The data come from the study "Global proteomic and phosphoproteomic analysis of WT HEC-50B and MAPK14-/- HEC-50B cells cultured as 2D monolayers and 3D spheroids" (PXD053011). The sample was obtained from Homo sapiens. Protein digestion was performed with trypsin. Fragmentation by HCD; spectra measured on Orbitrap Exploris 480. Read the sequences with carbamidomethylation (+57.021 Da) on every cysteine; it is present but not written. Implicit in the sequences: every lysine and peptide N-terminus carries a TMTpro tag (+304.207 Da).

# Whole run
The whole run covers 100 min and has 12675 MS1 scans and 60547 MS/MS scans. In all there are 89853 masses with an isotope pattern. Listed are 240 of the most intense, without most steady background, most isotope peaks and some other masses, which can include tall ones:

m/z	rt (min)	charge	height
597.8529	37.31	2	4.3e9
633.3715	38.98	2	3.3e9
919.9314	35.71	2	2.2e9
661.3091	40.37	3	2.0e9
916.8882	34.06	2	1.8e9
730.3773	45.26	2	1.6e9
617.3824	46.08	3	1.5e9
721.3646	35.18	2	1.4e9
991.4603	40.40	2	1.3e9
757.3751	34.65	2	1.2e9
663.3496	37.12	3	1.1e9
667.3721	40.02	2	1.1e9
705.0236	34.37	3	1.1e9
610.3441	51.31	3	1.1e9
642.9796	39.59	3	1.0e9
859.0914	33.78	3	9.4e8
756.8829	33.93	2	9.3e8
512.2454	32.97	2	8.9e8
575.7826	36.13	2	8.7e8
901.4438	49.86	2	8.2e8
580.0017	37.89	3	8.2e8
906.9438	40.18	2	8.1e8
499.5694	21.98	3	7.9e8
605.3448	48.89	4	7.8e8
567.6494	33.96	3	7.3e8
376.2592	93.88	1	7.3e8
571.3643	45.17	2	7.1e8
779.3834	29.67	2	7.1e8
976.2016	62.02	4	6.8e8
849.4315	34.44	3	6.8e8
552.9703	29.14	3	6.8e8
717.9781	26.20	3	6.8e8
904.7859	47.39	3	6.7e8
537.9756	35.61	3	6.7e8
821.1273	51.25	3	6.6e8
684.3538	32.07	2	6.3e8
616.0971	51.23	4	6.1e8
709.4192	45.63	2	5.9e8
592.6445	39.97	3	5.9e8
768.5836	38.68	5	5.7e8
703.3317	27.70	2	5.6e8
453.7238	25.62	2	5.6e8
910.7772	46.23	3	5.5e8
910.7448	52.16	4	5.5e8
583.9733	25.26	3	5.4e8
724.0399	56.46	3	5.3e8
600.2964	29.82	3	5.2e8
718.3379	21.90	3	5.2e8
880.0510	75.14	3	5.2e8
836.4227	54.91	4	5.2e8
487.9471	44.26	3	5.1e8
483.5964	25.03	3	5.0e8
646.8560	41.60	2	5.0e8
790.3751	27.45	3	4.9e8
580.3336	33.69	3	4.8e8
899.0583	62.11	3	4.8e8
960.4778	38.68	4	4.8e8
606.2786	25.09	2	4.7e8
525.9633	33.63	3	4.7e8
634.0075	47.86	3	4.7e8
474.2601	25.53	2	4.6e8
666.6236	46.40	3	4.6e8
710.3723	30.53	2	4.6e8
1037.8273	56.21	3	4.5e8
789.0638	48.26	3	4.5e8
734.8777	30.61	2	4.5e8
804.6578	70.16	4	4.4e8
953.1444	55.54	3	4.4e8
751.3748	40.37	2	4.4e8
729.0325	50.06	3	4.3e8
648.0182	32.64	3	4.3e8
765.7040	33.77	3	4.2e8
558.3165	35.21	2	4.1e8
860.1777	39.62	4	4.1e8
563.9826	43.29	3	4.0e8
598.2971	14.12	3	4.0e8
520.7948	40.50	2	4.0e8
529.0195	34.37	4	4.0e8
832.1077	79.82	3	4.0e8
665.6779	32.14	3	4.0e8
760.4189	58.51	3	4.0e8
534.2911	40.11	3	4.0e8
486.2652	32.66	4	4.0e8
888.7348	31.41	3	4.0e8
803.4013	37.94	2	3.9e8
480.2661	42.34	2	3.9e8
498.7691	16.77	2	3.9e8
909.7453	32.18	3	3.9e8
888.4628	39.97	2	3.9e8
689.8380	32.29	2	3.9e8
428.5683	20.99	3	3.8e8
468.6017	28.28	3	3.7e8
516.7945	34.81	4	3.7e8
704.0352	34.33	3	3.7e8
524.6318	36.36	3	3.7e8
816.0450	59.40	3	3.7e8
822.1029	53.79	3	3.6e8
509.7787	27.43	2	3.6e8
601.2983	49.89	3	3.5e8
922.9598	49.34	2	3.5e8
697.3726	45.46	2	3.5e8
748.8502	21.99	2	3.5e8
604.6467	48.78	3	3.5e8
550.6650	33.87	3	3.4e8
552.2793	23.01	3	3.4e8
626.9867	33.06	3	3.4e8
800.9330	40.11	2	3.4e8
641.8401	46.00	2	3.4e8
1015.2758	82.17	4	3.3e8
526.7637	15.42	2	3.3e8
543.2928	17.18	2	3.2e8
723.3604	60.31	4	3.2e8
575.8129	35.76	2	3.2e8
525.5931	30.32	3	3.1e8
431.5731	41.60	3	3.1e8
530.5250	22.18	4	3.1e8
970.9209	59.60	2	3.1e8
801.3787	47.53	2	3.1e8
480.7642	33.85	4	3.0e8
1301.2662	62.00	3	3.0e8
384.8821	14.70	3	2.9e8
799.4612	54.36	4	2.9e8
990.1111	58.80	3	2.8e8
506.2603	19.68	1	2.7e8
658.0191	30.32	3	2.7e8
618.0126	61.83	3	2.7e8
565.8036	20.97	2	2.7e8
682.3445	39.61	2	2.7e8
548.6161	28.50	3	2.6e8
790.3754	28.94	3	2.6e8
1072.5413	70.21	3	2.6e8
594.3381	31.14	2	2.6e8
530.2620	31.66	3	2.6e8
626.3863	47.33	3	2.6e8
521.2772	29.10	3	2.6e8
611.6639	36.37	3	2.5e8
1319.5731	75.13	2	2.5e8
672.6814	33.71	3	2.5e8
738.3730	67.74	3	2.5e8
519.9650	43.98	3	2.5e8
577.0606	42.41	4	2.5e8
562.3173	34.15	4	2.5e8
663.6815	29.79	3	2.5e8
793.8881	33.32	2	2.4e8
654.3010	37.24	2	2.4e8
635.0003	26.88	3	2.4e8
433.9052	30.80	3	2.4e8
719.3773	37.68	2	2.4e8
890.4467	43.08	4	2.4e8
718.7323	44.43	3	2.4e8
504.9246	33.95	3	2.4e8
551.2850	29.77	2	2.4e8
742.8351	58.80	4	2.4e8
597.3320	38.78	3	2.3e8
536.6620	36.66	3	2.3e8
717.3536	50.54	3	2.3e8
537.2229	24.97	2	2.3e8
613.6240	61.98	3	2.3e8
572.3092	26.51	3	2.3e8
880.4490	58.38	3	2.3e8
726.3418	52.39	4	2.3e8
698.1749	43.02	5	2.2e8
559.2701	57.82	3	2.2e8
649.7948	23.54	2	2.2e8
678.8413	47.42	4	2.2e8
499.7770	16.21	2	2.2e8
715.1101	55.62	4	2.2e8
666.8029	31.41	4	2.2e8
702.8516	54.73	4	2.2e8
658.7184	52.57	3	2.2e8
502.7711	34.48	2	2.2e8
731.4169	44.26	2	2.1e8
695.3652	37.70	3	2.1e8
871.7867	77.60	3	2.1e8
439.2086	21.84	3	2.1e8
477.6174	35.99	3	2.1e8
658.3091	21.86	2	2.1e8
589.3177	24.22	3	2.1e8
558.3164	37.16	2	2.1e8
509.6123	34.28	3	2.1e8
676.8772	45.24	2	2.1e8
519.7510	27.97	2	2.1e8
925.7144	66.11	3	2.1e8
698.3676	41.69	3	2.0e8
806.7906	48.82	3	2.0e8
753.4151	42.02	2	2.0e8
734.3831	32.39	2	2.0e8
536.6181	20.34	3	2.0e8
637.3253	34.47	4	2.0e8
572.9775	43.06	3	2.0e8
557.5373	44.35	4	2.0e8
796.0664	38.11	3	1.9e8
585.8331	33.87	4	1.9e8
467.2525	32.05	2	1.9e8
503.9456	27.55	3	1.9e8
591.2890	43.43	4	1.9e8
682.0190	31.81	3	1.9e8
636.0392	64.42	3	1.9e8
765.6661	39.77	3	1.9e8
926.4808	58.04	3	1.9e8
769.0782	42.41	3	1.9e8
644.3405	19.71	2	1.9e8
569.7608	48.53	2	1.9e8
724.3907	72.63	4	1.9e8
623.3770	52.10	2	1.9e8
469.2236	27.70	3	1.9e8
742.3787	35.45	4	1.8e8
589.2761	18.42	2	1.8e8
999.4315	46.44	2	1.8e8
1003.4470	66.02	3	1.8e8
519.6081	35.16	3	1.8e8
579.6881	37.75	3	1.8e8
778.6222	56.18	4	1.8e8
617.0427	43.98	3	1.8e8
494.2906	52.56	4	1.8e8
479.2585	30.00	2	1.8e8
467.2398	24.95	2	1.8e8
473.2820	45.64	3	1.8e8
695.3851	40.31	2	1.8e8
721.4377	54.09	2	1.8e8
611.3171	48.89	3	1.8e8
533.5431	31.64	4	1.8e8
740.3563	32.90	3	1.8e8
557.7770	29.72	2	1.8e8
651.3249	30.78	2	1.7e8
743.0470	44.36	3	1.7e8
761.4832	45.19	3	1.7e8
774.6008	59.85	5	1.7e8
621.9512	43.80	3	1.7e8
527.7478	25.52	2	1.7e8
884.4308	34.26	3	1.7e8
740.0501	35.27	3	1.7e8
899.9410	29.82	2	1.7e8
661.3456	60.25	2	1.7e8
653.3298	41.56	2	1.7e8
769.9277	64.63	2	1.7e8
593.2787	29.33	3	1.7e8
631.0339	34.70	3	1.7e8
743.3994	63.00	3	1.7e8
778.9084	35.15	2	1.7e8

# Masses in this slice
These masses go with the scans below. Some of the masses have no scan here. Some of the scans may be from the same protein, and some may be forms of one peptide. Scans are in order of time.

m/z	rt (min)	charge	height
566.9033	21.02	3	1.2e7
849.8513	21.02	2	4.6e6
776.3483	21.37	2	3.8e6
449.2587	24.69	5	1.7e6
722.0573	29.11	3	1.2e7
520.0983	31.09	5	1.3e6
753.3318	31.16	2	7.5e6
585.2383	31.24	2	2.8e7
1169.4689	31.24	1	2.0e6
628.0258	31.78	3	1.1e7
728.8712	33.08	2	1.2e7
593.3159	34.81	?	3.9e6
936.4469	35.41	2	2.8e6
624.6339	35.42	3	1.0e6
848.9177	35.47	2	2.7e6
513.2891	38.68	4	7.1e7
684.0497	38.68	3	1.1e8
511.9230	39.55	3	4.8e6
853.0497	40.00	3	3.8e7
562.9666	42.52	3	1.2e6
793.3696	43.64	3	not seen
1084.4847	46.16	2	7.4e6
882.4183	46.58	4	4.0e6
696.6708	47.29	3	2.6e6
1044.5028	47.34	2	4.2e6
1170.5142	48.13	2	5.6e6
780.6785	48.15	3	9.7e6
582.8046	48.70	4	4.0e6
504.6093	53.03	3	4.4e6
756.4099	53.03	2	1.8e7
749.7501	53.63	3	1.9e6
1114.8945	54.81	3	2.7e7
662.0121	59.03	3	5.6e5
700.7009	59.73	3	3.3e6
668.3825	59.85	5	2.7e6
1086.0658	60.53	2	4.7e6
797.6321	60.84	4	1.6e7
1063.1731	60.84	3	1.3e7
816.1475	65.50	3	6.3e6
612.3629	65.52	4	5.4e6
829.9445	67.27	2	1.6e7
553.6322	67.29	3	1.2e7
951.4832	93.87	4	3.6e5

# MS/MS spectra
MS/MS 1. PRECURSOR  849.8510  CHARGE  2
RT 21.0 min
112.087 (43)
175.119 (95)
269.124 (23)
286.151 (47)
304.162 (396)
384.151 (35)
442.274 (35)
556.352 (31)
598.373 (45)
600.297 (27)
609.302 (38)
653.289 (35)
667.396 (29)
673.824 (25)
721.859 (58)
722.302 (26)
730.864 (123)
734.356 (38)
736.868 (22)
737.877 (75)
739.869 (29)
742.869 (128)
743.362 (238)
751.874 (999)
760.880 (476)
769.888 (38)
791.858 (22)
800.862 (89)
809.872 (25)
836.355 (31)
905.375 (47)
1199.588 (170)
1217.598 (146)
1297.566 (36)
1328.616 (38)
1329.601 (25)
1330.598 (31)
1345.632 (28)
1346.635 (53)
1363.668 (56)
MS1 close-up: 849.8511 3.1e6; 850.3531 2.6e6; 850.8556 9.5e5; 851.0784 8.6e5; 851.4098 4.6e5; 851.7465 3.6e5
Possible peptides:
1) HRS(ph)NS(ph)FSDER	95%
Interpreted peaks: [(112.09, "imm. R-NH3"), (175.12, "y1"), (286.15, "y2-H2O"), (304.16, "y2"), (442.27, "b1"), (598.37, "b2"), (653.29, "y5"), (667.40, "b3-H3PO4"), (800.86, "parent-H3PO4^2+"), (836.36, "y7-H3PO4"), (1297.57, "b8-H3PO4")]

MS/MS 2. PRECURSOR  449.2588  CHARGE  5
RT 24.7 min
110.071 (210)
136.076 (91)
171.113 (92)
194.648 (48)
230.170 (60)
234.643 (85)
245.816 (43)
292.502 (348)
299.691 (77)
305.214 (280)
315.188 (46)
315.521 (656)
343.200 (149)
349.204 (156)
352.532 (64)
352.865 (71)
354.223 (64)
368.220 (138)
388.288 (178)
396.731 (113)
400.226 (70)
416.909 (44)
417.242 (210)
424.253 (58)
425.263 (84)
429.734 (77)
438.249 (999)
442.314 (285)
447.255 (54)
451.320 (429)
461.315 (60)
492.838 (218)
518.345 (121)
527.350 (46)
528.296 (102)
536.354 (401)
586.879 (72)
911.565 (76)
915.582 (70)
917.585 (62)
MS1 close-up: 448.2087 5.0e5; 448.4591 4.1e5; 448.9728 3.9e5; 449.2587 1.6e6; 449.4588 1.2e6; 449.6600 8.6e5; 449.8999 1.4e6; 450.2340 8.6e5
Possible peptides:
1) RHHGT(ph)PTSTKK	80%
2) RHHGTPTS(ph)TKK	15%
Interpreted peaks (first sequence): [(110.07, "imm. H"), (245.82, "b3^3+"), (299.69, "b2^2+"), (305.21, "intact tag"), (368.22, "b3^2+"), (396.73, "b4^2+"), (438.25, "b5-H3PO4^2+"), (442.31, "y2^2+"), (451.32, "y1"), (461.32, "b1"), (492.84, "y3^2+"), (527.35, "y4-H2O^2+"), (536.35, "y4^2+"), (586.88, "y5^2+")]

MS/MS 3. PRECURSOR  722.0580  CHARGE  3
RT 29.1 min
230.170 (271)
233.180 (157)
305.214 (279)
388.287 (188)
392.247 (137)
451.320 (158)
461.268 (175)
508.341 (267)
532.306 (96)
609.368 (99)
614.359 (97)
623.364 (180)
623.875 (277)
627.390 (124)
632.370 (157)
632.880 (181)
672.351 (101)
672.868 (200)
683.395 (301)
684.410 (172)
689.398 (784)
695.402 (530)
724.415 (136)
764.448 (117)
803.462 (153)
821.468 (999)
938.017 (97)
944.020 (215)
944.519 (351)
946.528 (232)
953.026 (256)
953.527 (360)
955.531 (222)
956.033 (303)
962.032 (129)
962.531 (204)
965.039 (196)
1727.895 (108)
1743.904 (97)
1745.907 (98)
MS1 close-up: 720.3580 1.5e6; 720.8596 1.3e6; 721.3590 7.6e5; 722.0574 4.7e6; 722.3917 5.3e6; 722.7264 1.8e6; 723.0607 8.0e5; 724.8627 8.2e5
Possible peptides:
1) SS(ph)THNKPSEGK	70%
2) SST(ph)HNKPSEGK	25%
Interpreted peaks (first sequence): [(305.21, "intact tag"), (392.25, "b1"), (451.32, "y1"), (461.27, "b2-H3PO4"), (508.34, "y2"), (623.36, "b6-H3PO4^2+"), (627.39, "y6^2+"), (672.35, "b6^2+"), (684.41, "y7^2+"), (689.40, "parent-H3PO4^3+"), (724.42, "y4"), (803.46, "y9^2+"), (821.47, "y5")]

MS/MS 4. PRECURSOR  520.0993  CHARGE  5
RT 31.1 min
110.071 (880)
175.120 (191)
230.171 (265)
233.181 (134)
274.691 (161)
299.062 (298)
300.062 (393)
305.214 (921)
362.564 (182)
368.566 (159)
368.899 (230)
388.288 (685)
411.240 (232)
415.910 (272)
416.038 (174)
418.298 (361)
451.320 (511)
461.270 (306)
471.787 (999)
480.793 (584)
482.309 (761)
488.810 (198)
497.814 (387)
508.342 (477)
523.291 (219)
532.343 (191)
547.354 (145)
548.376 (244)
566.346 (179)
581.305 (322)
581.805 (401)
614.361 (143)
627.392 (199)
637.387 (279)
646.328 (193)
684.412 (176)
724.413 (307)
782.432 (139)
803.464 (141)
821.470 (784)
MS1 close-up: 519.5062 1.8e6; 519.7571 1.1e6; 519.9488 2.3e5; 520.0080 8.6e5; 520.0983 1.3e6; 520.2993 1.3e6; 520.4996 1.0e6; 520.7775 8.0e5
Possible peptides:
1) KSST(ph)HNKPSEGK	45%
2) KSS(ph)THNKPSEGK	40%
3) KS(ph)STHNKPSEGK	15%
Interpreted peaks (first sequence): [(110.07, "imm. H"), (305.21, "intact tag"), (411.24, "y5^2+"), (451.32, "y1"), (497.81, "b4-H3PO4^2+"), (508.34, "y2"), (566.35, "b5-H3PO4^2+"), (627.39, "y6^2+"), (637.39, "y3"), (684.41, "y7^2+"), (724.41, "y4"), (803.46, "y5-H2O"), (821.47, "y5")]

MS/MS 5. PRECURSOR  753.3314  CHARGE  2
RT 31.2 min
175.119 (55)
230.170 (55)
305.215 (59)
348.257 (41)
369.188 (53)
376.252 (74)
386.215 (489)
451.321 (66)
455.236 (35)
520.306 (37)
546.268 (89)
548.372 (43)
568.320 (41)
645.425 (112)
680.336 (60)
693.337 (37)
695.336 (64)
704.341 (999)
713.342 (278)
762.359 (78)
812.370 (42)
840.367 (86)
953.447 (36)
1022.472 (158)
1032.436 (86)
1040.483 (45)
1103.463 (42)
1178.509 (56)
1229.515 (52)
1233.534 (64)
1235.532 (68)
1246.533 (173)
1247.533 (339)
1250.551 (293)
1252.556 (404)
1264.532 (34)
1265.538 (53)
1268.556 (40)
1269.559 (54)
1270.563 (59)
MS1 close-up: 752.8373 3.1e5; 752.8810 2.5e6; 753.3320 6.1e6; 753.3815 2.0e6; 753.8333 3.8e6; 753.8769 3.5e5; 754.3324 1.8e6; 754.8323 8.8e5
Possible peptides:
1) AGSCCLS(ph)PGGR	99%
Interpreted peaks: [(175.12, "y1"), (305.22, "intact tag"), (348.26, "a1"), (369.19, "y4-NH3"), (376.25, "b1"), (386.22, "y4"), (455.24, "y5-H3PO4"), (520.31, "b3"), (568.32, "y6-H3PO4"), (680.34, "b4"), (704.34, "parent-H3PO4^2+"), (812.37, "a5"), (840.37, "b5"), (953.45, "b6"), (1022.47, "b7-H3PO4"), (1032.44, "y10-H3PO4")]

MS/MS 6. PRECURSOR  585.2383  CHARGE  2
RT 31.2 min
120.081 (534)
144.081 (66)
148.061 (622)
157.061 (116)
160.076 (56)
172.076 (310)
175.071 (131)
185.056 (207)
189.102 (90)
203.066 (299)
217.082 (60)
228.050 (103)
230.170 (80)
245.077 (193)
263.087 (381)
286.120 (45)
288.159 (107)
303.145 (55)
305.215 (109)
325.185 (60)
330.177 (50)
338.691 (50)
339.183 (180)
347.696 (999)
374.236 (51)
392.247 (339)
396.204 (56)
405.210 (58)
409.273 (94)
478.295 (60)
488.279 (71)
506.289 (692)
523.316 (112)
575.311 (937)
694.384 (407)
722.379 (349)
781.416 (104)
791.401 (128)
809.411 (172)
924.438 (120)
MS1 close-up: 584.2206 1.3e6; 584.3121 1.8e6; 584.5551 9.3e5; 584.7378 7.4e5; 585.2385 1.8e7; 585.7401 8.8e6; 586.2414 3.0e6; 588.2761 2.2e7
Possible peptides:
1) SNS(ph)FSDE	95%
Interpreted peaks: [(120.08, "imm. F"), (148.06, "y1"), (175.07, "int(SD-CO)"), (185.06, "int(SD-H2O)"), (203.07, "int(SD)"), (245.08, "y2-H2O"), (263.09, "y2"), (305.22, "intact tag"), (392.25, "b1"), (478.30, "a2"), (488.28, "b2-H2O"), (506.29, "b2"), (575.31, "b3-H3PO4"), (722.38, "b4-H3PO4"), (809.41, "b5-H3PO4"), (924.44, "b6-H3PO4")]

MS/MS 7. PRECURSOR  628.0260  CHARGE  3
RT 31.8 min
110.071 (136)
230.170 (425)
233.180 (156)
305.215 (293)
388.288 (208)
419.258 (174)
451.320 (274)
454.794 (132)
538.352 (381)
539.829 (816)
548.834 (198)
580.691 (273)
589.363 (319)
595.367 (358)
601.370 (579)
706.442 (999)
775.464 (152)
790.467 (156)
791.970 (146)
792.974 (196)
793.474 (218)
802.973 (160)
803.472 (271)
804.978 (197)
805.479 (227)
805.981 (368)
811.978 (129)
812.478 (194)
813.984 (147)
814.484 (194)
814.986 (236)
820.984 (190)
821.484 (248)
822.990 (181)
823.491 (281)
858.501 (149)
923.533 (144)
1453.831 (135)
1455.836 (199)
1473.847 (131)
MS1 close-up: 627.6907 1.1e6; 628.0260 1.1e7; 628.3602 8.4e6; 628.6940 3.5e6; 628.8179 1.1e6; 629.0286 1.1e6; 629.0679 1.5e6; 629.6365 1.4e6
Possible peptides:
1) NGKTS(ph)PASK	65%
2) NGKT(ph)SPASK	35%
Interpreted peaks (first sequence): [(305.22, "intact tag"), (419.26, "b1"), (451.32, "y1"), (454.79, "b3^2+"), (538.35, "y2"), (539.83, "b5-H3PO4^2+"), (595.37, "parent-H3PO4^3+"), (706.44, "y4"), (775.46, "y5-H3PO4")]

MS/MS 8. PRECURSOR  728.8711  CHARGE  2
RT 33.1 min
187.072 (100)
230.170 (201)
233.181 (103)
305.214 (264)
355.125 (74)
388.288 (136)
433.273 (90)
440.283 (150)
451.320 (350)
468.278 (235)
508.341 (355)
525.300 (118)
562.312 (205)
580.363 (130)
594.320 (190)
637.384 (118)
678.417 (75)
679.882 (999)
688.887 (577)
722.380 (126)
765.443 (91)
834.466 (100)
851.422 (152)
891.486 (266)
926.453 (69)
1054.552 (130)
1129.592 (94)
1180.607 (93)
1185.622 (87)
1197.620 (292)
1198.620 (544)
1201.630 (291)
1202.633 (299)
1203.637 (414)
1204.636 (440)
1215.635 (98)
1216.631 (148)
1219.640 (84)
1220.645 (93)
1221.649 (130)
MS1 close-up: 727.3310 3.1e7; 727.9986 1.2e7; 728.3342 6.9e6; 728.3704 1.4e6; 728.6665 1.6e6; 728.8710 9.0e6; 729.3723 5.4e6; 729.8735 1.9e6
Possible peptides:
1) YGS(ph)QEGK	99%
Interpreted peaks: [(305.21, "intact tag"), (440.28, "a1"), (451.32, "y1"), (468.28, "b1"), (508.34, "y2"), (525.30, "b2"), (594.32, "b3-H3PO4"), (637.38, "y3"), (679.88, "parent-H3PO4^2+"), (722.38, "b4-H3PO4"), (765.44, "y4"), (834.47, "y5-H3PO4"), (851.42, "b5-H3PO4"), (891.49, "y6-H3PO4")]

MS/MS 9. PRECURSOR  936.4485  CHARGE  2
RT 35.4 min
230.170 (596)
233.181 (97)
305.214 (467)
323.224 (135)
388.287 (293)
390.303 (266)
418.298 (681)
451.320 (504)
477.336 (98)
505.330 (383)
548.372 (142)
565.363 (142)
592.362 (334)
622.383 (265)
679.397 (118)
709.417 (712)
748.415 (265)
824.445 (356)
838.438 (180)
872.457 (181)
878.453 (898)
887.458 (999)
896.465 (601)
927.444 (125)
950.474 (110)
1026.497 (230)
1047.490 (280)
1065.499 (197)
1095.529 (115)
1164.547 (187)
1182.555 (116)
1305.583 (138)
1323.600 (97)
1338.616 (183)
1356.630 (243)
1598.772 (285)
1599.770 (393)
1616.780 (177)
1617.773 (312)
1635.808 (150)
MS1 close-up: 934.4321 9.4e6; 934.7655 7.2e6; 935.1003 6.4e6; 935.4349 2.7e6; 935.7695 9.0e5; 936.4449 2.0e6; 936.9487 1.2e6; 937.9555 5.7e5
Possible peptides:
1) LSSSS(ph)SN(deam)DSGNK	90%
Interpreted peaks: [(305.21, "intact tag"), (390.30, "a1"), (418.30, "b1"), (451.32, "y1"), (477.34, "a2"), (505.33, "b2"), (565.36, "y2"), (592.36, "b3"), (622.38, "y3"), (679.40, "b4"), (709.42, "y4"), (748.42, "b5-H3PO4"), (824.45, "y5"), (887.46, "parent-H3PO4^2+"), (927.44, "parent-H2O^2+"), (950.47, "b7-H3PO4"), (1026.50, "y7"), (1065.50, "b8-H3PO4"), (1095.53, "y8-H3PO4"), (1182.56, "y9-H3PO4"), (1323.60, "b11-H3PO4"), (1356.63, "y11-H3PO4")]

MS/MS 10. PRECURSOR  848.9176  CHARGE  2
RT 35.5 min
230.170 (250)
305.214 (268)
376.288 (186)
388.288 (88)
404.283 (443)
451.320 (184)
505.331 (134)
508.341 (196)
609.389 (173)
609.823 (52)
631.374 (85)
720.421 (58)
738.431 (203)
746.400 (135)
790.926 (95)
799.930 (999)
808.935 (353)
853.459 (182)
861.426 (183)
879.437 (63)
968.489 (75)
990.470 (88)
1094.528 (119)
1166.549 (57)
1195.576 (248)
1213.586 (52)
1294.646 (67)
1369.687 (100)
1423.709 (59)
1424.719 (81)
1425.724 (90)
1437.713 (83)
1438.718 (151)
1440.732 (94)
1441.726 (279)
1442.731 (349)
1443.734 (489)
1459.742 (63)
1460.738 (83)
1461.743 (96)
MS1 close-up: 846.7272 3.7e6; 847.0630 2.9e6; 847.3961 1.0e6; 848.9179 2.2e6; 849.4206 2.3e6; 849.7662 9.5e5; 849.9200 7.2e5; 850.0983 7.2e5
Possible peptides:
1) VTGS(ph)DDETGK	99%
Interpreted peaks: [(305.21, "intact tag"), (376.29, "a1"), (404.28, "b1"), (451.32, "y1"), (505.33, "b2"), (508.34, "y2"), (609.39, "y3"), (631.37, "b4-H3PO4"), (720.42, "y4-H2O"), (738.43, "y4"), (746.40, "b5-H3PO4"), (799.93, "parent-H3PO4^2+"), (853.46, "y5"), (861.43, "b6-H3PO4"), (968.49, "y6"), (990.47, "b7-H3PO4"), (1094.53, "y8-H3PO4"), (1195.58, "y9-H3PO4")]

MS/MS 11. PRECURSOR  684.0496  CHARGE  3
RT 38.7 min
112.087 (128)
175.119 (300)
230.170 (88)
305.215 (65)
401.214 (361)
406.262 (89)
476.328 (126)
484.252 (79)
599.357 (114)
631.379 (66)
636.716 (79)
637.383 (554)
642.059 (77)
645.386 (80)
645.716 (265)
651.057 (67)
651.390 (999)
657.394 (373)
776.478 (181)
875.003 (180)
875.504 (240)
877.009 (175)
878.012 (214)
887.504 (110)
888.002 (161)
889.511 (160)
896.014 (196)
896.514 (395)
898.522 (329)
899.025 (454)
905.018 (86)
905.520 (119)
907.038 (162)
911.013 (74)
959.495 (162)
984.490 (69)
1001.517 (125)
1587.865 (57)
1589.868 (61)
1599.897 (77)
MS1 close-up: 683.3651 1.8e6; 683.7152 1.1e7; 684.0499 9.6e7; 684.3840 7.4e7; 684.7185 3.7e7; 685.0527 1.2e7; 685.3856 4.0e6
Possible peptides:
1) TLKPTYRT(ph)PER	98%
Interpreted peaks: [(112.09, "imm. R-NH3"), (175.12, "y1"), (305.22, "intact tag"), (401.21, "y3"), (406.26, "b1"), (476.33, "b3^2+"), (484.25, "y4-H3PO4"), (651.39, "parent-H3PO4^3+"), (776.48, "b8-H3PO4^2+"), (889.51, "b10-H3PO4^2+"), (1001.52, "y8-H3PO4")]

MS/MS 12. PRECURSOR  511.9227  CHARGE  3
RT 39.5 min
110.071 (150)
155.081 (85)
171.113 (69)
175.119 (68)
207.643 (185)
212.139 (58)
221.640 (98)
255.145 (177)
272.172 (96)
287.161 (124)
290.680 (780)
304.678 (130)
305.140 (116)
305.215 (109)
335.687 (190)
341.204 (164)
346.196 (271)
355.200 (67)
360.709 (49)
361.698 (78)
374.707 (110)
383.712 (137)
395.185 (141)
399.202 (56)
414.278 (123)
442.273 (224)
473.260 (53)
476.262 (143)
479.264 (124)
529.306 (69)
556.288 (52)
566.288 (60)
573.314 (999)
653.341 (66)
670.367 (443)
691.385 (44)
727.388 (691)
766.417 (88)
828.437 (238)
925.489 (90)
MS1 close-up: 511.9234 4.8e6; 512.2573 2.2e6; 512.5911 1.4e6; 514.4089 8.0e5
Possible peptides:
1) HS(ph)PTGPPGFPR	99%
Interpreted peaks: [(110.07, "imm. H"), (155.08, "int(GP)"), (175.12, "y1"), (221.64, "b1^2+"), (255.15, "y2-NH3"), (272.17, "y2"), (287.16, "y5^2+"), (304.68, "b3-H3PO4^2+"), (305.14, "b2^2+"), (305.22, "intact tag"), (335.69, "y6^2+"), (355.20, "b4-H3PO4^2+"), (383.71, "b5-H3PO4^2+"), (395.19, "b4-H2O^2+"), (399.20, "int(PPGF)"), (414.28, "a1"), (442.27, "b1"), (476.26, "y4"), (479.26, "parent-H3PO4^3+"), (556.29, "y5-NH3"), (573.31, "y5"), (653.34, "y6-NH3"), (670.37, "y6"), (727.39, "y7"), (766.42, "b5-H3PO4"), (828.44, "y8"), (925.49, "y9")]

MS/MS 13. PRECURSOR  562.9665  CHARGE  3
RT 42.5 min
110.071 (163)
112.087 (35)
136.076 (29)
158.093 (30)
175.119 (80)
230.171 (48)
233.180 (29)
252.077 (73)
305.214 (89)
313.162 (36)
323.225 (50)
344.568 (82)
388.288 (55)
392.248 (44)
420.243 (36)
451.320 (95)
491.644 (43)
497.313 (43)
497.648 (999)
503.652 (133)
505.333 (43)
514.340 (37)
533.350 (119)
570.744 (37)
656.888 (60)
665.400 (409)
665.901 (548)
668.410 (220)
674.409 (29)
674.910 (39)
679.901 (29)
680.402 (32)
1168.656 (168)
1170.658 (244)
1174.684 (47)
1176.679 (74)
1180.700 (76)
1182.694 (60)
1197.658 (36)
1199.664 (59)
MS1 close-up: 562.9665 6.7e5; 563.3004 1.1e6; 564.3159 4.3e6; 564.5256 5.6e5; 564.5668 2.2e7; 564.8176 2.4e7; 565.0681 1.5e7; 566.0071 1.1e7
Possible peptides:
1) SLQKLS(ph)S(ph)R	90%
Interpreted peaks: [(112.09, "imm. R-NH3"), (158.09, "y1-NH3"), (175.12, "y1"), (305.21, "intact tag"), (392.25, "b1"), (505.33, "b2"), (533.35, "b4^2+"), (1197.66, "y7-H3PO4")]

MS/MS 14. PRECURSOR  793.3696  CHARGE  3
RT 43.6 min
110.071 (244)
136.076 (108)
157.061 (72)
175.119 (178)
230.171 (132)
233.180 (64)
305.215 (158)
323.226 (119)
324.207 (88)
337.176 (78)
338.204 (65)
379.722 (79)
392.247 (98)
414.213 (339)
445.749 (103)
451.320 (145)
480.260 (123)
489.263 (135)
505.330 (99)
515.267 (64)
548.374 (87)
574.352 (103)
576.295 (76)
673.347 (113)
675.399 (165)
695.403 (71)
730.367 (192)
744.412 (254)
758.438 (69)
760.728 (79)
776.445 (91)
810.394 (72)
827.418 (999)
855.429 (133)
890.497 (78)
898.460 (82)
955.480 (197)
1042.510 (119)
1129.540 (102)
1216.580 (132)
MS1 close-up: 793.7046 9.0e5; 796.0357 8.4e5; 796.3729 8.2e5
Possible peptides:
1) SLS(ph)TTNSSSSSGAPGPCGLAR	85%
2) SLST(ph)TNSSSSSGAPGPCGLAR	15%
Interpreted peaks (first sequence): [(175.12, "y1"), (305.22, "intact tag"), (337.18, "y6^2+"), (392.25, "b1"), (414.21, "y8^2+"), (505.33, "b2"), (574.35, "b3-H3PO4"), (576.30, "y5"), (673.35, "y6"), (675.40, "b4-H3PO4"), (730.37, "y7"), (776.45, "b5-H3PO4"), (810.39, "y8-NH3"), (827.42, "y8"), (890.50, "b6-H3PO4"), (898.46, "y9"), (955.48, "y10"), (1042.51, "y11"), (1129.54, "y12"), (1216.58, "y13")]

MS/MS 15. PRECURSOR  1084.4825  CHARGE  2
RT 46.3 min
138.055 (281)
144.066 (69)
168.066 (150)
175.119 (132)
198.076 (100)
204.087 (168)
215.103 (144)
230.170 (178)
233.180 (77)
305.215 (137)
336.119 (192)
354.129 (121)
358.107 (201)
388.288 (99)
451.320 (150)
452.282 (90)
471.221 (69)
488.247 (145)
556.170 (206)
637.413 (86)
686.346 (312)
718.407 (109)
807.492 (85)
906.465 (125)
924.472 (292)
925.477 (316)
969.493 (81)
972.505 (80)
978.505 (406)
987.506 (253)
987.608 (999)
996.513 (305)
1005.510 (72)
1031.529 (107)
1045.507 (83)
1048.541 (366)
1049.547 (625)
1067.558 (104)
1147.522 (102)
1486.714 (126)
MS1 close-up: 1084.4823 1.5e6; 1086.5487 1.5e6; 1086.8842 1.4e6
Possible peptides:
1) FGSTGST(ph)PPVS(ph)PTPSER	30%
2) FGS(ph)TGSTPPVS(ph)PTPSER	30%
3) FGST(ph)GSTPPVS(ph)PTPSER	15%
4) FGSTGS(ph)TPPVS(ph)PTPSER	10%
Interpreted peaks (first sequence): [(175.12, "y1"), (305.22, "intact tag"), (452.28, "b1"), (471.22, "y4-NH3"), (488.25, "y4"), (686.35, "y6"), (924.47, "b7-H3PO4"), (925.48, "b7-H3PO4 13C"), (1048.54, "y10-H3PO4")]

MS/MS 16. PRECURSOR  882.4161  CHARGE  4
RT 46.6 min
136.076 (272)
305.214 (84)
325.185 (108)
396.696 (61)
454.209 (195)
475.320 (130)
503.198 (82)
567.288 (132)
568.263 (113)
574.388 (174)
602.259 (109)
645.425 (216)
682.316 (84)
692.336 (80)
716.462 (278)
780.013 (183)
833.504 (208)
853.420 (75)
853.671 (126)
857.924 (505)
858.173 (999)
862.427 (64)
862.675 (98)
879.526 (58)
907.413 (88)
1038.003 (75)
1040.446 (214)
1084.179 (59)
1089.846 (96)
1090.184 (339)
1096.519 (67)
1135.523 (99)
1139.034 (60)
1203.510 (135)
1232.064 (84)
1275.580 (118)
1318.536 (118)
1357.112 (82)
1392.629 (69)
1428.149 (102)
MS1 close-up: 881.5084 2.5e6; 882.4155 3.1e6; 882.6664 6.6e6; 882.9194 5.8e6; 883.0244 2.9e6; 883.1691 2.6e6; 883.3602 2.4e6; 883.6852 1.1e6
Possible peptides:
1) GLVAAYSGESDS(ph)EEEQERGGPEREEK	80%
2) GLVAAYSGES(ph)DSEEEQERGGPEREEK	5%
Interpreted peaks (first sequence): [(136.08, "imm. Y"), (305.21, "intact tag"), (475.32, "b2"), (574.39, "b3"), (645.43, "b4"), (716.46, "b5"), (857.92, "parent-H3PO4^4+"), (858.17, "parent-H3PO4^4+ 13C"), (879.53, "b6"), (1038.00, "y15-H3PO4^2+"), (1139.03, "y17-H3PO4^2+"), (1232.06, "y19-H3PO4^2+"), (1275.58, "y20-H3PO4^2+"), (1357.11, "y21-H3PO4^2+"), (1392.63, "y22-H3PO4^2+"), (1428.15, "y23-H3PO4^2+")]

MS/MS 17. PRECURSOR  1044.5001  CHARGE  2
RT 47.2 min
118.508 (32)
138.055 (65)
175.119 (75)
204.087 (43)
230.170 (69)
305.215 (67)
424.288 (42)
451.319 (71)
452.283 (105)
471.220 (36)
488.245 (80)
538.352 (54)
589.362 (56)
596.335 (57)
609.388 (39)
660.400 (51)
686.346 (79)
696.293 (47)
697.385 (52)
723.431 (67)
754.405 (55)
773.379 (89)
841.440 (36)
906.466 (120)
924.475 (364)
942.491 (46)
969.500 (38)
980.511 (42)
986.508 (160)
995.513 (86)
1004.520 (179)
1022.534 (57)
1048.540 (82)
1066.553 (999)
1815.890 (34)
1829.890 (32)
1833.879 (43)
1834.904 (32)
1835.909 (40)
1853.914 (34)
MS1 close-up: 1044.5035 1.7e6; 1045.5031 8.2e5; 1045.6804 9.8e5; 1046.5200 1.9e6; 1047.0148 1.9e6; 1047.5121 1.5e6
Possible peptides:
1) FGSTGST(ph)PPVSPTPSER	98%
Interpreted peaks: [(175.12, "y1"), (305.22, "intact tag"), (424.29, "a1"), (452.28, "b1"), (471.22, "y4-NH3"), (488.25, "y4"), (596.34, "b3"), (686.35, "y6"), (697.39, "b4"), (754.41, "b5"), (773.38, "y7"), (841.44, "b6"), (924.48, "b7-H3PO4"), (969.50, "y9"), (995.51, "parent-H3PO4^2+"), (1048.54, "y10-H2O"), (1066.55, "y10")]

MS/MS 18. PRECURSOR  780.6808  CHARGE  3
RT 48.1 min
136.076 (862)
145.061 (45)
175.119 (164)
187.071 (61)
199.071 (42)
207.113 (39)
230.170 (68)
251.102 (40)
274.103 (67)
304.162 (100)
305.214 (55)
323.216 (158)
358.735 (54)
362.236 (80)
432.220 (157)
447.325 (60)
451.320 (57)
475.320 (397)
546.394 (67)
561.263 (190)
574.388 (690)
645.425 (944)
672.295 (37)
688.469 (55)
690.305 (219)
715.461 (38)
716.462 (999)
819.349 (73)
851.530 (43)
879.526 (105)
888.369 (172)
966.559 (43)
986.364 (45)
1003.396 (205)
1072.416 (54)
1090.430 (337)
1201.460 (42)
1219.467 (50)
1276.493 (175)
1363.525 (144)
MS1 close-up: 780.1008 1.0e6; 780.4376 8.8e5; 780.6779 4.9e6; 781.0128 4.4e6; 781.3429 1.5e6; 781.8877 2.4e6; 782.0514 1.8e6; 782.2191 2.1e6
Possible peptides:
1) GLVAAYSGESDS(ph)EEEQER	98%
Interpreted peaks: [(136.08, "imm. Y"), (145.06, "int(SG)"), (175.12, "y1"), (187.07, "int(GE)"), (251.10, "int(YS)"), (274.10, "int(SGE)"), (304.16, "y2"), (305.21, "intact tag"), (362.24, "b1"), (432.22, "y3"), (447.33, "a2"), (475.32, "b2"), (546.39, "a3"), (561.26, "y4"), (574.39, "b3"), (645.43, "b4"), (672.30, "y5-H2O"), (688.47, "a5"), (690.31, "y5"), (716.46, "b5"), (819.35, "y6"), (851.53, "a6"), (879.53, "b6"), (888.37, "y7-H3PO4"), (966.56, "b7"), (1003.40, "y8-H3PO4"), (1090.43, "y9-H3PO4"), (1219.47, "y10-H3PO4"), (1276.49, "y11-H3PO4"), (1363.53, "y12-H3PO4")]

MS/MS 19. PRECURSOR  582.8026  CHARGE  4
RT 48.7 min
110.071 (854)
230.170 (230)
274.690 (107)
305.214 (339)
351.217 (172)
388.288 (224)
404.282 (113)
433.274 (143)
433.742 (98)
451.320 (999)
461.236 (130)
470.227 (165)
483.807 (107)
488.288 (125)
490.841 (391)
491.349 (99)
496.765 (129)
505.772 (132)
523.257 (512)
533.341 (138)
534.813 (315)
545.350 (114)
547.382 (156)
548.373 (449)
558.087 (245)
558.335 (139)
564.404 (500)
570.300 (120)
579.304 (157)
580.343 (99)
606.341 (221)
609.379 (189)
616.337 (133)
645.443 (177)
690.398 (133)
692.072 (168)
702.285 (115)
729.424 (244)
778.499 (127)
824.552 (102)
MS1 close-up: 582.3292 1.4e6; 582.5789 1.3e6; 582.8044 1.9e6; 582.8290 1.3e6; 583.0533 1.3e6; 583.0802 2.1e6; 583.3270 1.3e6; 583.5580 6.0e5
Possible peptides:
1) QNS(ph)LHGSFHSADVLK	90%
Interpreted peaks: [(110.07, "imm. H"), (305.21, "intact tag"), (433.27, "b1"), (433.74, "b5-H3PO4^2+"), (451.32, "y1"), (505.77, "b7-H3PO4^2+"), (547.38, "y2-NH3"), (564.40, "y2"), (579.30, "b8-H3PO4^2+"), (616.34, "b3-H3PO4"), (729.42, "b4-H3PO4"), (778.50, "y4")]

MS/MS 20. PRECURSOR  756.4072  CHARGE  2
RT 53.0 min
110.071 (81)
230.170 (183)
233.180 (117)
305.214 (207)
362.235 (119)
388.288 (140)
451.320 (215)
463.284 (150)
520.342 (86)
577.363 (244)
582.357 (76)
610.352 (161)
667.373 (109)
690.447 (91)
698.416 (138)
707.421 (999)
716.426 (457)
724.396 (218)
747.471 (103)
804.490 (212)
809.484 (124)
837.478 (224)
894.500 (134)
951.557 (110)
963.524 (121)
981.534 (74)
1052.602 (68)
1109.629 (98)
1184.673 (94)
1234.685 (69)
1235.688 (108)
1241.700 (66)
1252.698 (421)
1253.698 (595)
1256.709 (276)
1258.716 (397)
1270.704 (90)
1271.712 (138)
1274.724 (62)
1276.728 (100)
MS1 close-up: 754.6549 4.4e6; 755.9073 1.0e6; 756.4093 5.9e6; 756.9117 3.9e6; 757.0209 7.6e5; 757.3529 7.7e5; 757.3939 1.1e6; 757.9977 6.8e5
Possible peptides:
1) GTFGGLGS(ph)K	99%
Interpreted peaks: [(305.21, "intact tag"), (362.24, "b1"), (451.32, "y1"), (463.28, "b2"), (520.34, "y2-H3PO4"), (577.36, "y3-H3PO4"), (582.36, "a3"), (610.35, "b3"), (667.37, "b4"), (690.45, "y4-H3PO4"), (707.42, "parent-H3PO4^2+"), (724.40, "b5"), (747.47, "y5-H3PO4"), (804.49, "y6-H3PO4"), (809.48, "a6"), (837.48, "b6"), (894.50, "b7"), (951.56, "y7-H3PO4"), (963.52, "b8-H3PO4"), (1052.60, "y8-H3PO4")]

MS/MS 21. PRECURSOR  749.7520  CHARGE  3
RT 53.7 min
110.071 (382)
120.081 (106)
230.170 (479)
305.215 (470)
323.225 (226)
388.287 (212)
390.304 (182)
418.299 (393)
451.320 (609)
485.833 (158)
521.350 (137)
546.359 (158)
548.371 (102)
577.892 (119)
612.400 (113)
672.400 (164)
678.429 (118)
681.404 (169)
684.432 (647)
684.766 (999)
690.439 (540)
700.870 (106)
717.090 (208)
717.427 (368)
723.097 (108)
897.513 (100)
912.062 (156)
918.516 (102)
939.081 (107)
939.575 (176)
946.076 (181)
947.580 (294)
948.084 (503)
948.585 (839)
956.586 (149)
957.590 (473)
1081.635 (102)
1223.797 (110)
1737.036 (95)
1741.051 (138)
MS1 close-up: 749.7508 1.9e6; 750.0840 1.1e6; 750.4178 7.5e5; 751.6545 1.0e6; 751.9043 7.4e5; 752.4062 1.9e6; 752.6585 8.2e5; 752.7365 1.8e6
Possible peptides:
1) LQGS(ph)GVS(ph)LASKK	99%
Interpreted peaks: [(305.22, "intact tag"), (390.30, "a1"), (418.30, "b1"), (451.32, "y1"), (485.83, "y3^2+"), (521.35, "y4^2+"), (546.36, "b2"), (577.89, "y5^2+"), (612.40, "y6-H3PO4^2+"), (672.40, "b4-H3PO4"), (717.09, "parent-H3PO4^3+"), (717.43, "parent-H3PO4^3+ 13C"), (1223.80, "y6-H3PO4")]

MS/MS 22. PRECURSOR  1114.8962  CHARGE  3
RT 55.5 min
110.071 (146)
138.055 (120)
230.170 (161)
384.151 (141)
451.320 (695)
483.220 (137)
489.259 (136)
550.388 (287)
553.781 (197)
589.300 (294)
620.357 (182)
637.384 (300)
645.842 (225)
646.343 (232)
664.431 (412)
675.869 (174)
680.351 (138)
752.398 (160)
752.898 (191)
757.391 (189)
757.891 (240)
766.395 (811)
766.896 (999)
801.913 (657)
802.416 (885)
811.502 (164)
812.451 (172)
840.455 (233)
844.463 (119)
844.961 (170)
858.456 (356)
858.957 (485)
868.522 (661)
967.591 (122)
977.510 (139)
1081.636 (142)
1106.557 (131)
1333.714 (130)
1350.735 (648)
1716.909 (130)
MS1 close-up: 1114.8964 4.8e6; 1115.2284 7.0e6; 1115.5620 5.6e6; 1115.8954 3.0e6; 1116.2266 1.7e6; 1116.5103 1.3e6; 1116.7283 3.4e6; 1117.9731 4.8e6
Possible peptides:
1) LPPM(ox)PRDYSPELAELIRT(ph)MLS(ph)K selected as M+1	45%
Interpreted peaks: [(451.32, "y1"), (645.84, "b8^2+"), (646.34, "b8^2+ 13C"), (680.35, "b9-H2O^2+"), (802.42, "b11^2+"), (858.96, "b12^2+"), (1716.91, "b12")]

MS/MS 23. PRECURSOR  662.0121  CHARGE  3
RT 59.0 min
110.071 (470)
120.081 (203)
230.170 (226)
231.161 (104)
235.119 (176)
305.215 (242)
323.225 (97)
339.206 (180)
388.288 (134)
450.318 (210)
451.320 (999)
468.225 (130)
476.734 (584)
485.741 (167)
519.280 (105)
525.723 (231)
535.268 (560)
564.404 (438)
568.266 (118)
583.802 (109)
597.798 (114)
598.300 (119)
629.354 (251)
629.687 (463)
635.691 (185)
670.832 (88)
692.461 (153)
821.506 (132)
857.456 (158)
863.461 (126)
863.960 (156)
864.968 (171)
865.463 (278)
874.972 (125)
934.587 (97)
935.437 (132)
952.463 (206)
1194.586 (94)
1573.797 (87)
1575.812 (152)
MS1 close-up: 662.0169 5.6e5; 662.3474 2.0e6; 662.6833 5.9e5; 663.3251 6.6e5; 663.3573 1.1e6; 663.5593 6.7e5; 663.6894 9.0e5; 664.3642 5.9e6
Possible peptides:
1) RFS(ph)CDIEQLK	99%
Interpreted peaks: [(120.08, "imm. F"), (231.16, "b1^2+"), (305.22, "intact tag"), (339.21, "b3-H3PO4^2+"), (451.32, "y1"), (476.73, "b5-H3PO4^2+"), (525.72, "b5^2+"), (564.40, "y2"), (597.80, "b7-H3PO4^2+"), (598.30, "b7-H3PO4^2+ 13C"), (629.35, "parent-H3PO4^3+"), (629.69, "parent-H3PO4^3+ 13C"), (692.46, "y3"), (821.51, "y4"), (934.59, "y5"), (952.46, "b5-H3PO4"), (1194.59, "b7-H3PO4")]

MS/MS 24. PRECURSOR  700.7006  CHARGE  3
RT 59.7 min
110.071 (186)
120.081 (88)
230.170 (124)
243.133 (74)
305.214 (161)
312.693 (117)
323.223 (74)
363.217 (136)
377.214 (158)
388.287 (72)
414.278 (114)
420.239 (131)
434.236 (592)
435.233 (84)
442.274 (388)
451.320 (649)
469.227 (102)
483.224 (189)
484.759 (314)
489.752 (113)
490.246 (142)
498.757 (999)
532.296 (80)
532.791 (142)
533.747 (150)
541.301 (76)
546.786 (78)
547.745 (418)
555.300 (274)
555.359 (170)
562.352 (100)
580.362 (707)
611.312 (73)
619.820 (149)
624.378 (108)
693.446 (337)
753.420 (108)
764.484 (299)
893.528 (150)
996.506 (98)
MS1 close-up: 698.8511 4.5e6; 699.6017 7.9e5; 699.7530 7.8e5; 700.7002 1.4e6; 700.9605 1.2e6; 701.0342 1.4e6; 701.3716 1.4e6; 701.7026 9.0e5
Possible peptides:
1) HLS(ph)ENELEALEK	99%
Interpreted peaks: [(110.07, "imm. H"), (243.13, "int(EL)"), (305.21, "intact tag"), (312.69, "b3-H3PO4^2+"), (377.21, "b4-H3PO4^2+"), (414.28, "a1"), (434.24, "b5-H3PO4^2+"), (442.27, "b1"), (451.32, "y1"), (483.22, "b5^2+"), (498.76, "b6-H3PO4^2+"), (547.75, "b6^2+"), (555.30, "b7-H3PO4^2+"), (555.36, "b2"), (562.35, "y2-H2O"), (580.36, "y2"), (619.82, "b8-H3PO4^2+"), (624.38, "b3-H3PO4"), (693.45, "y3"), (753.42, "b4-H3PO4"), (764.48, "y4"), (893.53, "y5"), (996.51, "b6-H3PO4")]

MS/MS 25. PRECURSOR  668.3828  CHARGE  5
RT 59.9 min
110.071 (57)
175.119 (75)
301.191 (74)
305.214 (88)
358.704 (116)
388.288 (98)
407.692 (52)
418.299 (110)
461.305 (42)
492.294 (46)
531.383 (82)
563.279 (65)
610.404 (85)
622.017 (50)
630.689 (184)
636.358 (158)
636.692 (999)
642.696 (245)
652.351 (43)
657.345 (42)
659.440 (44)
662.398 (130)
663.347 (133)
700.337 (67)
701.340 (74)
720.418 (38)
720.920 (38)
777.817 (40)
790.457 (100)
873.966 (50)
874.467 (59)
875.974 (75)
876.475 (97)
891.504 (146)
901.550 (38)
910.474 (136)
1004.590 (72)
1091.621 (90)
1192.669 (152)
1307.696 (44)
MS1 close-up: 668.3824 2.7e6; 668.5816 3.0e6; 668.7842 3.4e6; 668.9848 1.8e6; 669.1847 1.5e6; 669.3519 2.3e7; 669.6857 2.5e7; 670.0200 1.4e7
Possible peptides:
1) LLQQKLS(ph)LDGNPKPIHGTTER	90%
Interpreted peaks: [(110.07, "imm. H"), (175.12, "y1"), (305.21, "intact tag"), (418.30, "b1"), (531.38, "b2"), (563.28, "y5"), (610.40, "b5^2+"), (659.44, "b3"), (700.34, "y6"), (720.42, "y10^2+"), (720.92, "y10^2+ 13C"), (910.47, "y8")]

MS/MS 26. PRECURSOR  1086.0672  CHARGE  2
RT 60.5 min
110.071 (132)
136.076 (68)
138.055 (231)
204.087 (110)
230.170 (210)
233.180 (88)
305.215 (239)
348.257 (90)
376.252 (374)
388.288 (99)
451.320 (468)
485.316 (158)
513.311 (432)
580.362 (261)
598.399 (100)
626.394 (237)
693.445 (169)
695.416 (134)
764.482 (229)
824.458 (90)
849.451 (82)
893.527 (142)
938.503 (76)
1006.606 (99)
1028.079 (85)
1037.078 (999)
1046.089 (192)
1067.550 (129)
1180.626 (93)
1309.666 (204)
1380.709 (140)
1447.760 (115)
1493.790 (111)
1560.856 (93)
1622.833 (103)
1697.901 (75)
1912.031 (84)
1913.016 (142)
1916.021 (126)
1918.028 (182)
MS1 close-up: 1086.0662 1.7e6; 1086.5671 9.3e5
Against scan 24, this peptide measures about 71.04 Da heavier. Recurring here: that scan's y1, y2, y3, y4 and y5. Moved by the same mass: that scan's b1 to 513.31 (b2 here), b2 to 626.39 (b3 here).
Possible peptides:
1) AHLS(ph)ENELEALEK	99%
Interpreted peaks: [(110.07, "imm. H"), (305.22, "intact tag"), (348.26, "a1"), (376.25, "b1"), (451.32, "y1"), (485.32, "a2"), (513.31, "b2"), (580.36, "y2"), (598.40, "a3"), (626.39, "b3"), (693.45, "y3"), (695.42, "b4-H3PO4"), (764.48, "y4"), (824.46, "b5-H3PO4"), (849.45, "y12-H3PO4^2+"), (893.53, "y5"), (938.50, "b6-H3PO4"), (1006.61, "y6"), (1037.08, "parent-H3PO4^2+"), (1067.55, "b7-H3PO4"), (1180.63, "b8-H3PO4"), (1309.67, "b9-H3PO4"), (1380.71, "b10-H3PO4"), (1447.76, "y10-H3PO4"), (1493.79, "b11-H3PO4"), (1560.86, "y11-H3PO4"), (1622.83, "b12-H3PO4"), (1697.90, "y12-H3PO4")]

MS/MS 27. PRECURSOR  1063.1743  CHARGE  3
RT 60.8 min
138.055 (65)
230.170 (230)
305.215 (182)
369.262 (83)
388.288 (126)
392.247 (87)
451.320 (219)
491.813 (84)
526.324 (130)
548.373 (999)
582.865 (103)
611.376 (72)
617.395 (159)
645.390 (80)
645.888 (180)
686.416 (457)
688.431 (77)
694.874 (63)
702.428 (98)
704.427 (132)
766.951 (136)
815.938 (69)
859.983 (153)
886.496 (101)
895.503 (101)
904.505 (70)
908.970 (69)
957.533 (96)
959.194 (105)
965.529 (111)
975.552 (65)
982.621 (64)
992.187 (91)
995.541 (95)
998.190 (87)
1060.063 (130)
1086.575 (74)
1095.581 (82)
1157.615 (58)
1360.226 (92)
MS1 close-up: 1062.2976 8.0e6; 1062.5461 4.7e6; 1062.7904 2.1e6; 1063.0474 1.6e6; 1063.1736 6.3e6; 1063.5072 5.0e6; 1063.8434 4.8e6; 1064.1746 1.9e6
Possible peptides:
1) SSKAS(ph)LGS(ph)LEGEAEAEASS(ph)PK	95%
Interpreted peaks: [(305.22, "intact tag"), (392.25, "b1"), (451.32, "y1"), (491.81, "b4^2+"), (526.32, "b5-H3PO4^2+"), (548.37, "y2"), (582.87, "b6-H3PO4^2+"), (611.38, "b7-H3PO4^2+"), (617.40, "y3-H3PO4"), (694.87, "b8-H3PO4^2+"), (704.43, "y4-H3PO4"), (815.94, "b10-H3PO4^2+"), (904.51, "y6-H3PO4"), (908.97, "b12-H3PO4^2+"), (975.55, "y7-H3PO4"), (982.62, "b4")]

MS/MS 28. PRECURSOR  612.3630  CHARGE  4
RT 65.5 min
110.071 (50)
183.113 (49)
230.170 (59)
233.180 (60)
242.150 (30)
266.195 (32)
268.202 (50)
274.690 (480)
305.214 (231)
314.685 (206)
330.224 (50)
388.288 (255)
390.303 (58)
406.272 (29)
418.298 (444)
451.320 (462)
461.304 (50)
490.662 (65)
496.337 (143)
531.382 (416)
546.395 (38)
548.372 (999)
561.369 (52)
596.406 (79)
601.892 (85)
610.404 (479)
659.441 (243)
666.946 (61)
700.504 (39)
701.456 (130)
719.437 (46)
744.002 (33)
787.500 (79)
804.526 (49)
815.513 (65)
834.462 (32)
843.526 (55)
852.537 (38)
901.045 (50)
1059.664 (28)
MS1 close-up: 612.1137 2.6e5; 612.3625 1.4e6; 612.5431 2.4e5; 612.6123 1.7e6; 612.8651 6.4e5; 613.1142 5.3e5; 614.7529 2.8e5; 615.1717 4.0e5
Relative to scan 25, the neutral mass is about 891.45 Da lighter. The peaks in common include that scan's b1, b2, b3 and b5^2+. Moved by the same mass, divided by the ion's charge: scan 25's y10^2+ to 274.69 (y2^2+ here).
Possible peptides:
1) LLQQKLS(ph)LDGNPK	99%
Interpreted peaks: [(242.15, "int(LQ)"), (274.69, "y2^2+"), (305.21, "intact tag"), (390.30, "a1"), (418.30, "b1"), (451.32, "y1"), (531.38, "b2"), (546.40, "int(KL)"), (548.37, "y2"), (561.37, "int(QK)"), (601.89, "b5-NH3^2+"), (610.40, "b5^2+"), (659.44, "b3"), (666.95, "b6^2+"), (701.46, "b7-H3PO4^2+"), (719.44, "y4"), (787.50, "b4"), (815.51, "b9-H3PO4^2+"), (834.46, "y5"), (901.05, "b11-H3PO4^2+")]

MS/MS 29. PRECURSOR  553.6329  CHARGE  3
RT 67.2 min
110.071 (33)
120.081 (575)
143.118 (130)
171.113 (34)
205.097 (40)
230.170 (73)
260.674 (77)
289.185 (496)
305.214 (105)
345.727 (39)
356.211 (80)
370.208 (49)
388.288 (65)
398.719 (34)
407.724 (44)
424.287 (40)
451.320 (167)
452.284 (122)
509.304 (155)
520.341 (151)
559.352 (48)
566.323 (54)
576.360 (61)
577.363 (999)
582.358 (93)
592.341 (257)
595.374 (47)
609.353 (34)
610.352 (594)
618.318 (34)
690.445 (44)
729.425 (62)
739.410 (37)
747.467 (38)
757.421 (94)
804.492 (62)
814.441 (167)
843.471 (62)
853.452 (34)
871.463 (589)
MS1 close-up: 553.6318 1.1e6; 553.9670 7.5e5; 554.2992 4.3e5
Compared with scan 20, this peptide measures about 147.08 Da heavier. The peaks in common include that scan's y1. Shifted by that mass: that scan's b1 to 509.30 (b2 here), b2 to 610.35 (b3 here), b3 to 757.42 (b4 here), b4 to 814.44 (b5 here), b5 to 871.46 (b6 here).
Possible peptides:
1) FGTFGGLGS(ph)K	99%
Interpreted peaks: [(120.08, "imm. F"), (143.12, "int(GL-CO)"), (171.11, "int(GL)"), (205.10, "int(FG)"), (260.67, "y2-H3PO4^2+"), (289.19, "y3-H3PO4^2+"), (305.21, "intact tag"), (345.73, "y4-H3PO4^2+"), (424.29, "a1"), (451.32, "y1"), (452.28, "b1"), (509.30, "b2"), (520.34, "y2-H3PO4"), (577.36, "y3-H3PO4"), (582.36, "a3"), (592.34, "b3-H2O"), (610.35, "b3"), (618.32, "y2"), (690.45, "y4-H3PO4"), (729.43, "a4"), (739.41, "b4-H2O"), (747.47, "y5-H3PO4"), (757.42, "b4"), (804.49, "y6-H3PO4"), (814.44, "b5"), (843.47, "a6"), (853.45, "b6-H2O"), (871.46, "b6")]

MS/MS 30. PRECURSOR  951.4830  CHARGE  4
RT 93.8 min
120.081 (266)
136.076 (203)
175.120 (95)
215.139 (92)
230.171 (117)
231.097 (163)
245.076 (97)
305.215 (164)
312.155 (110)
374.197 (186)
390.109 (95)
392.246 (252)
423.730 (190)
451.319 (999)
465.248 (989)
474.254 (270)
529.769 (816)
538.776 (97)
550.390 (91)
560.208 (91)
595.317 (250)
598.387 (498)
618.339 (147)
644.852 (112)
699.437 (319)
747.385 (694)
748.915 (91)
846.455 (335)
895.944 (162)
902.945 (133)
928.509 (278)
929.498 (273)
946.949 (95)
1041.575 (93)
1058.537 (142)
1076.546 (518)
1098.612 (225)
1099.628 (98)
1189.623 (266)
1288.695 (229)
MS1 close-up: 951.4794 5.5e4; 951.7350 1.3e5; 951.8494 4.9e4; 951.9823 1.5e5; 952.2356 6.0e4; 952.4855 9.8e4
Possible peptides:
1) SPEEVTELVLDNCLCVNGEIEGLNDTFK	90%
Interpreted peaks: [(120.08, "imm. F"), (231.10, "int(TE)"), (305.22, "intact tag"), (390.11, "int(DNC)"), (392.25, "b1"), (451.32, "y1"), (598.39, "y2"), (618.34, "b3"), (699.44, "y3"), (747.39, "b4"), (846.46, "b5"), (928.51, "y5"), (929.50, "b6-H2O"), (1041.58, "y6"), (1058.54, "b7-H2O"), (1076.55, "b7"), (1098.61, "y7"), (1189.62, "b8"), (1288.70, "b9")]

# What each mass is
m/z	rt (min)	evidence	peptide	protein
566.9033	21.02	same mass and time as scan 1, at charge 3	HRS(ph)NS(ph)FSDER	AHNAK
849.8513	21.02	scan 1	HRS(ph)NS(ph)FSDER	AHNAK
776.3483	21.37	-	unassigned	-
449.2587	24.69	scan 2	RHHGT(ph)PTSTKK (site uncertain)	BMP2K
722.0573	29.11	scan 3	SS(ph)THNKPSEGK (site uncertain)	SPATS2L
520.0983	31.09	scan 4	KSST(ph)HNKPSEGK (site uncertain)	SPATS2L
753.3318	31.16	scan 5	AGSCCLS(ph)PGGR	MRTFA
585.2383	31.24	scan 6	SNS(ph)FSDE	AHNAK
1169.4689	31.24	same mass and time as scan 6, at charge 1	SNS(ph)FSDE	AHNAK
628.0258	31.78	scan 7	NGKTS(ph)PASK (site uncertain)	BMP2K
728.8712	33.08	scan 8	YGS(ph)QEGK	RBM10
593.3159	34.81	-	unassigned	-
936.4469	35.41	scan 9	LSSSS(ph)SN(deam)DSGNK	AHNAK
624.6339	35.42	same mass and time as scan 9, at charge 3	LSSSS(ph)SN(deam)DSGNK	AHNAK
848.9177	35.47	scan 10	VTGS(ph)DDETGK	AHNAK
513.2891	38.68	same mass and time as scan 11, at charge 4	TLKPTYRT(ph)PER	BMP2K (or a close relative)
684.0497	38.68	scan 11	TLKPTYRT(ph)PER	BMP2K (or a close relative)
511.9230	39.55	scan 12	HS(ph)PTGPPGFPR	RBM10
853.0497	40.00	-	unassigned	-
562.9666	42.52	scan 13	SLQKLS(ph)S(ph)R	BMP2K (or a close relative)
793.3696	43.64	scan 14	SLS(ph)TTNSSSSSGAPGPCGLAR (site uncertain)	MRTFA
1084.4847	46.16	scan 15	FGSTGST(ph)PPVS(ph)PTPSER (site uncertain)	MRTFA
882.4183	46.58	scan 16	GLVAAYSGESDS(ph)EEEQERGGPEREEK (site uncertain)	RBM10
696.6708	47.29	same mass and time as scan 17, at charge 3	FGSTGST(ph)PPVSPTPSER	MRTFA
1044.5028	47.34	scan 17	FGSTGST(ph)PPVSPTPSER	MRTFA
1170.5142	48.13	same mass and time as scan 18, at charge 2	GLVAAYSGESDS(ph)EEEQER	RBM10
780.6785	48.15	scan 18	GLVAAYSGESDS(ph)EEEQER	RBM10
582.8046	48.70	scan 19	QNS(ph)LHGSFHSADVLK	BMP2K
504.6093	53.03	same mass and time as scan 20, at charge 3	GTFGGLGS(ph)K	AHNAK
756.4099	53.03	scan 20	GTFGGLGS(ph)K	AHNAK
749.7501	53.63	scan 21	LQGS(ph)GVS(ph)LASKK	AHNAK
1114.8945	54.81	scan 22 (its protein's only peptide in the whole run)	LPPM(ox)PRDYSPELAELIRT(ph)MLS(ph)K selected as M+1 (only a guess)	NEK4, if the peptide is right (rests on one peptide)
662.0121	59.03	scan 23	RFS(ph)CDIEQLK	SPATS2L
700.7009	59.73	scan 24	HLS(ph)ENELEALEK	RBM10
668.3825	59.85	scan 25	LLQQKLS(ph)LDGNPKPIHGTTER	SPATS2L
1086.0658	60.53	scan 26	AHLS(ph)ENELEALEK	RBM10
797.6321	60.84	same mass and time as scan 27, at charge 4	SSKAS(ph)LGS(ph)LEGEAEAEASS(ph)PK	AHNAK
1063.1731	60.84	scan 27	SSKAS(ph)LGS(ph)LEGEAEAEASS(ph)PK	AHNAK
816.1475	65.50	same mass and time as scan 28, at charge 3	LLQQKLS(ph)LDGNPK	SPATS2L
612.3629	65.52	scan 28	LLQQKLS(ph)LDGNPK	SPATS2L
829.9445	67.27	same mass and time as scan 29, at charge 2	FGTFGGLGS(ph)K	AHNAK
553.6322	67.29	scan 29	FGTFGGLGS(ph)K	AHNAK
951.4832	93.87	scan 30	SPEEVTELVLDNCLCVNGEIEGLNDTFK	ANP32E

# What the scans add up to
- Scans 1, 6, 9, 10, 20, 21, 27 and 29: 8 peptides of Neuroblast differentiation-associated protein AHNAK (AHNAK, Q09666). These scans cover residues 5745-5765, 5778-5787, 5822-5831, 5838-5859 and 5862-5873 of its 5890 residues.
- Scans 2, 7, 11, 13 and 19: 5 peptides of BMP-2-inducible protein kinase (BMP2K, Q9NSY1). These scans cover residues 711-719, 974-981, 996-1017 and 1105-1119 of its 1161 residues. 2 of the peptides could also come from a close relative.
- Scans 3, 4, 23, 25 and 28: 5 peptides of SPATS2-like protein (SPATS2L, Q9NUQ6). These scans cover residues 153-173, 336-345 and 390-401 of its 558 residues.
- Scans 5, 14, 15 and 17: 3 peptides of Myocardin-related transcription factor A (MRTFA, Q969V6). These scans cover residues 310-330, 444-460 and 505-515 of its 931 residues.
- Scans 8, 12, 16, 18, 24 and 26: 6 peptides of RNA-binding protein 10 (RBM10, P98175). These scans cover residues 48-54, 88-98, 727-752 and 794-806 of its 930 residues.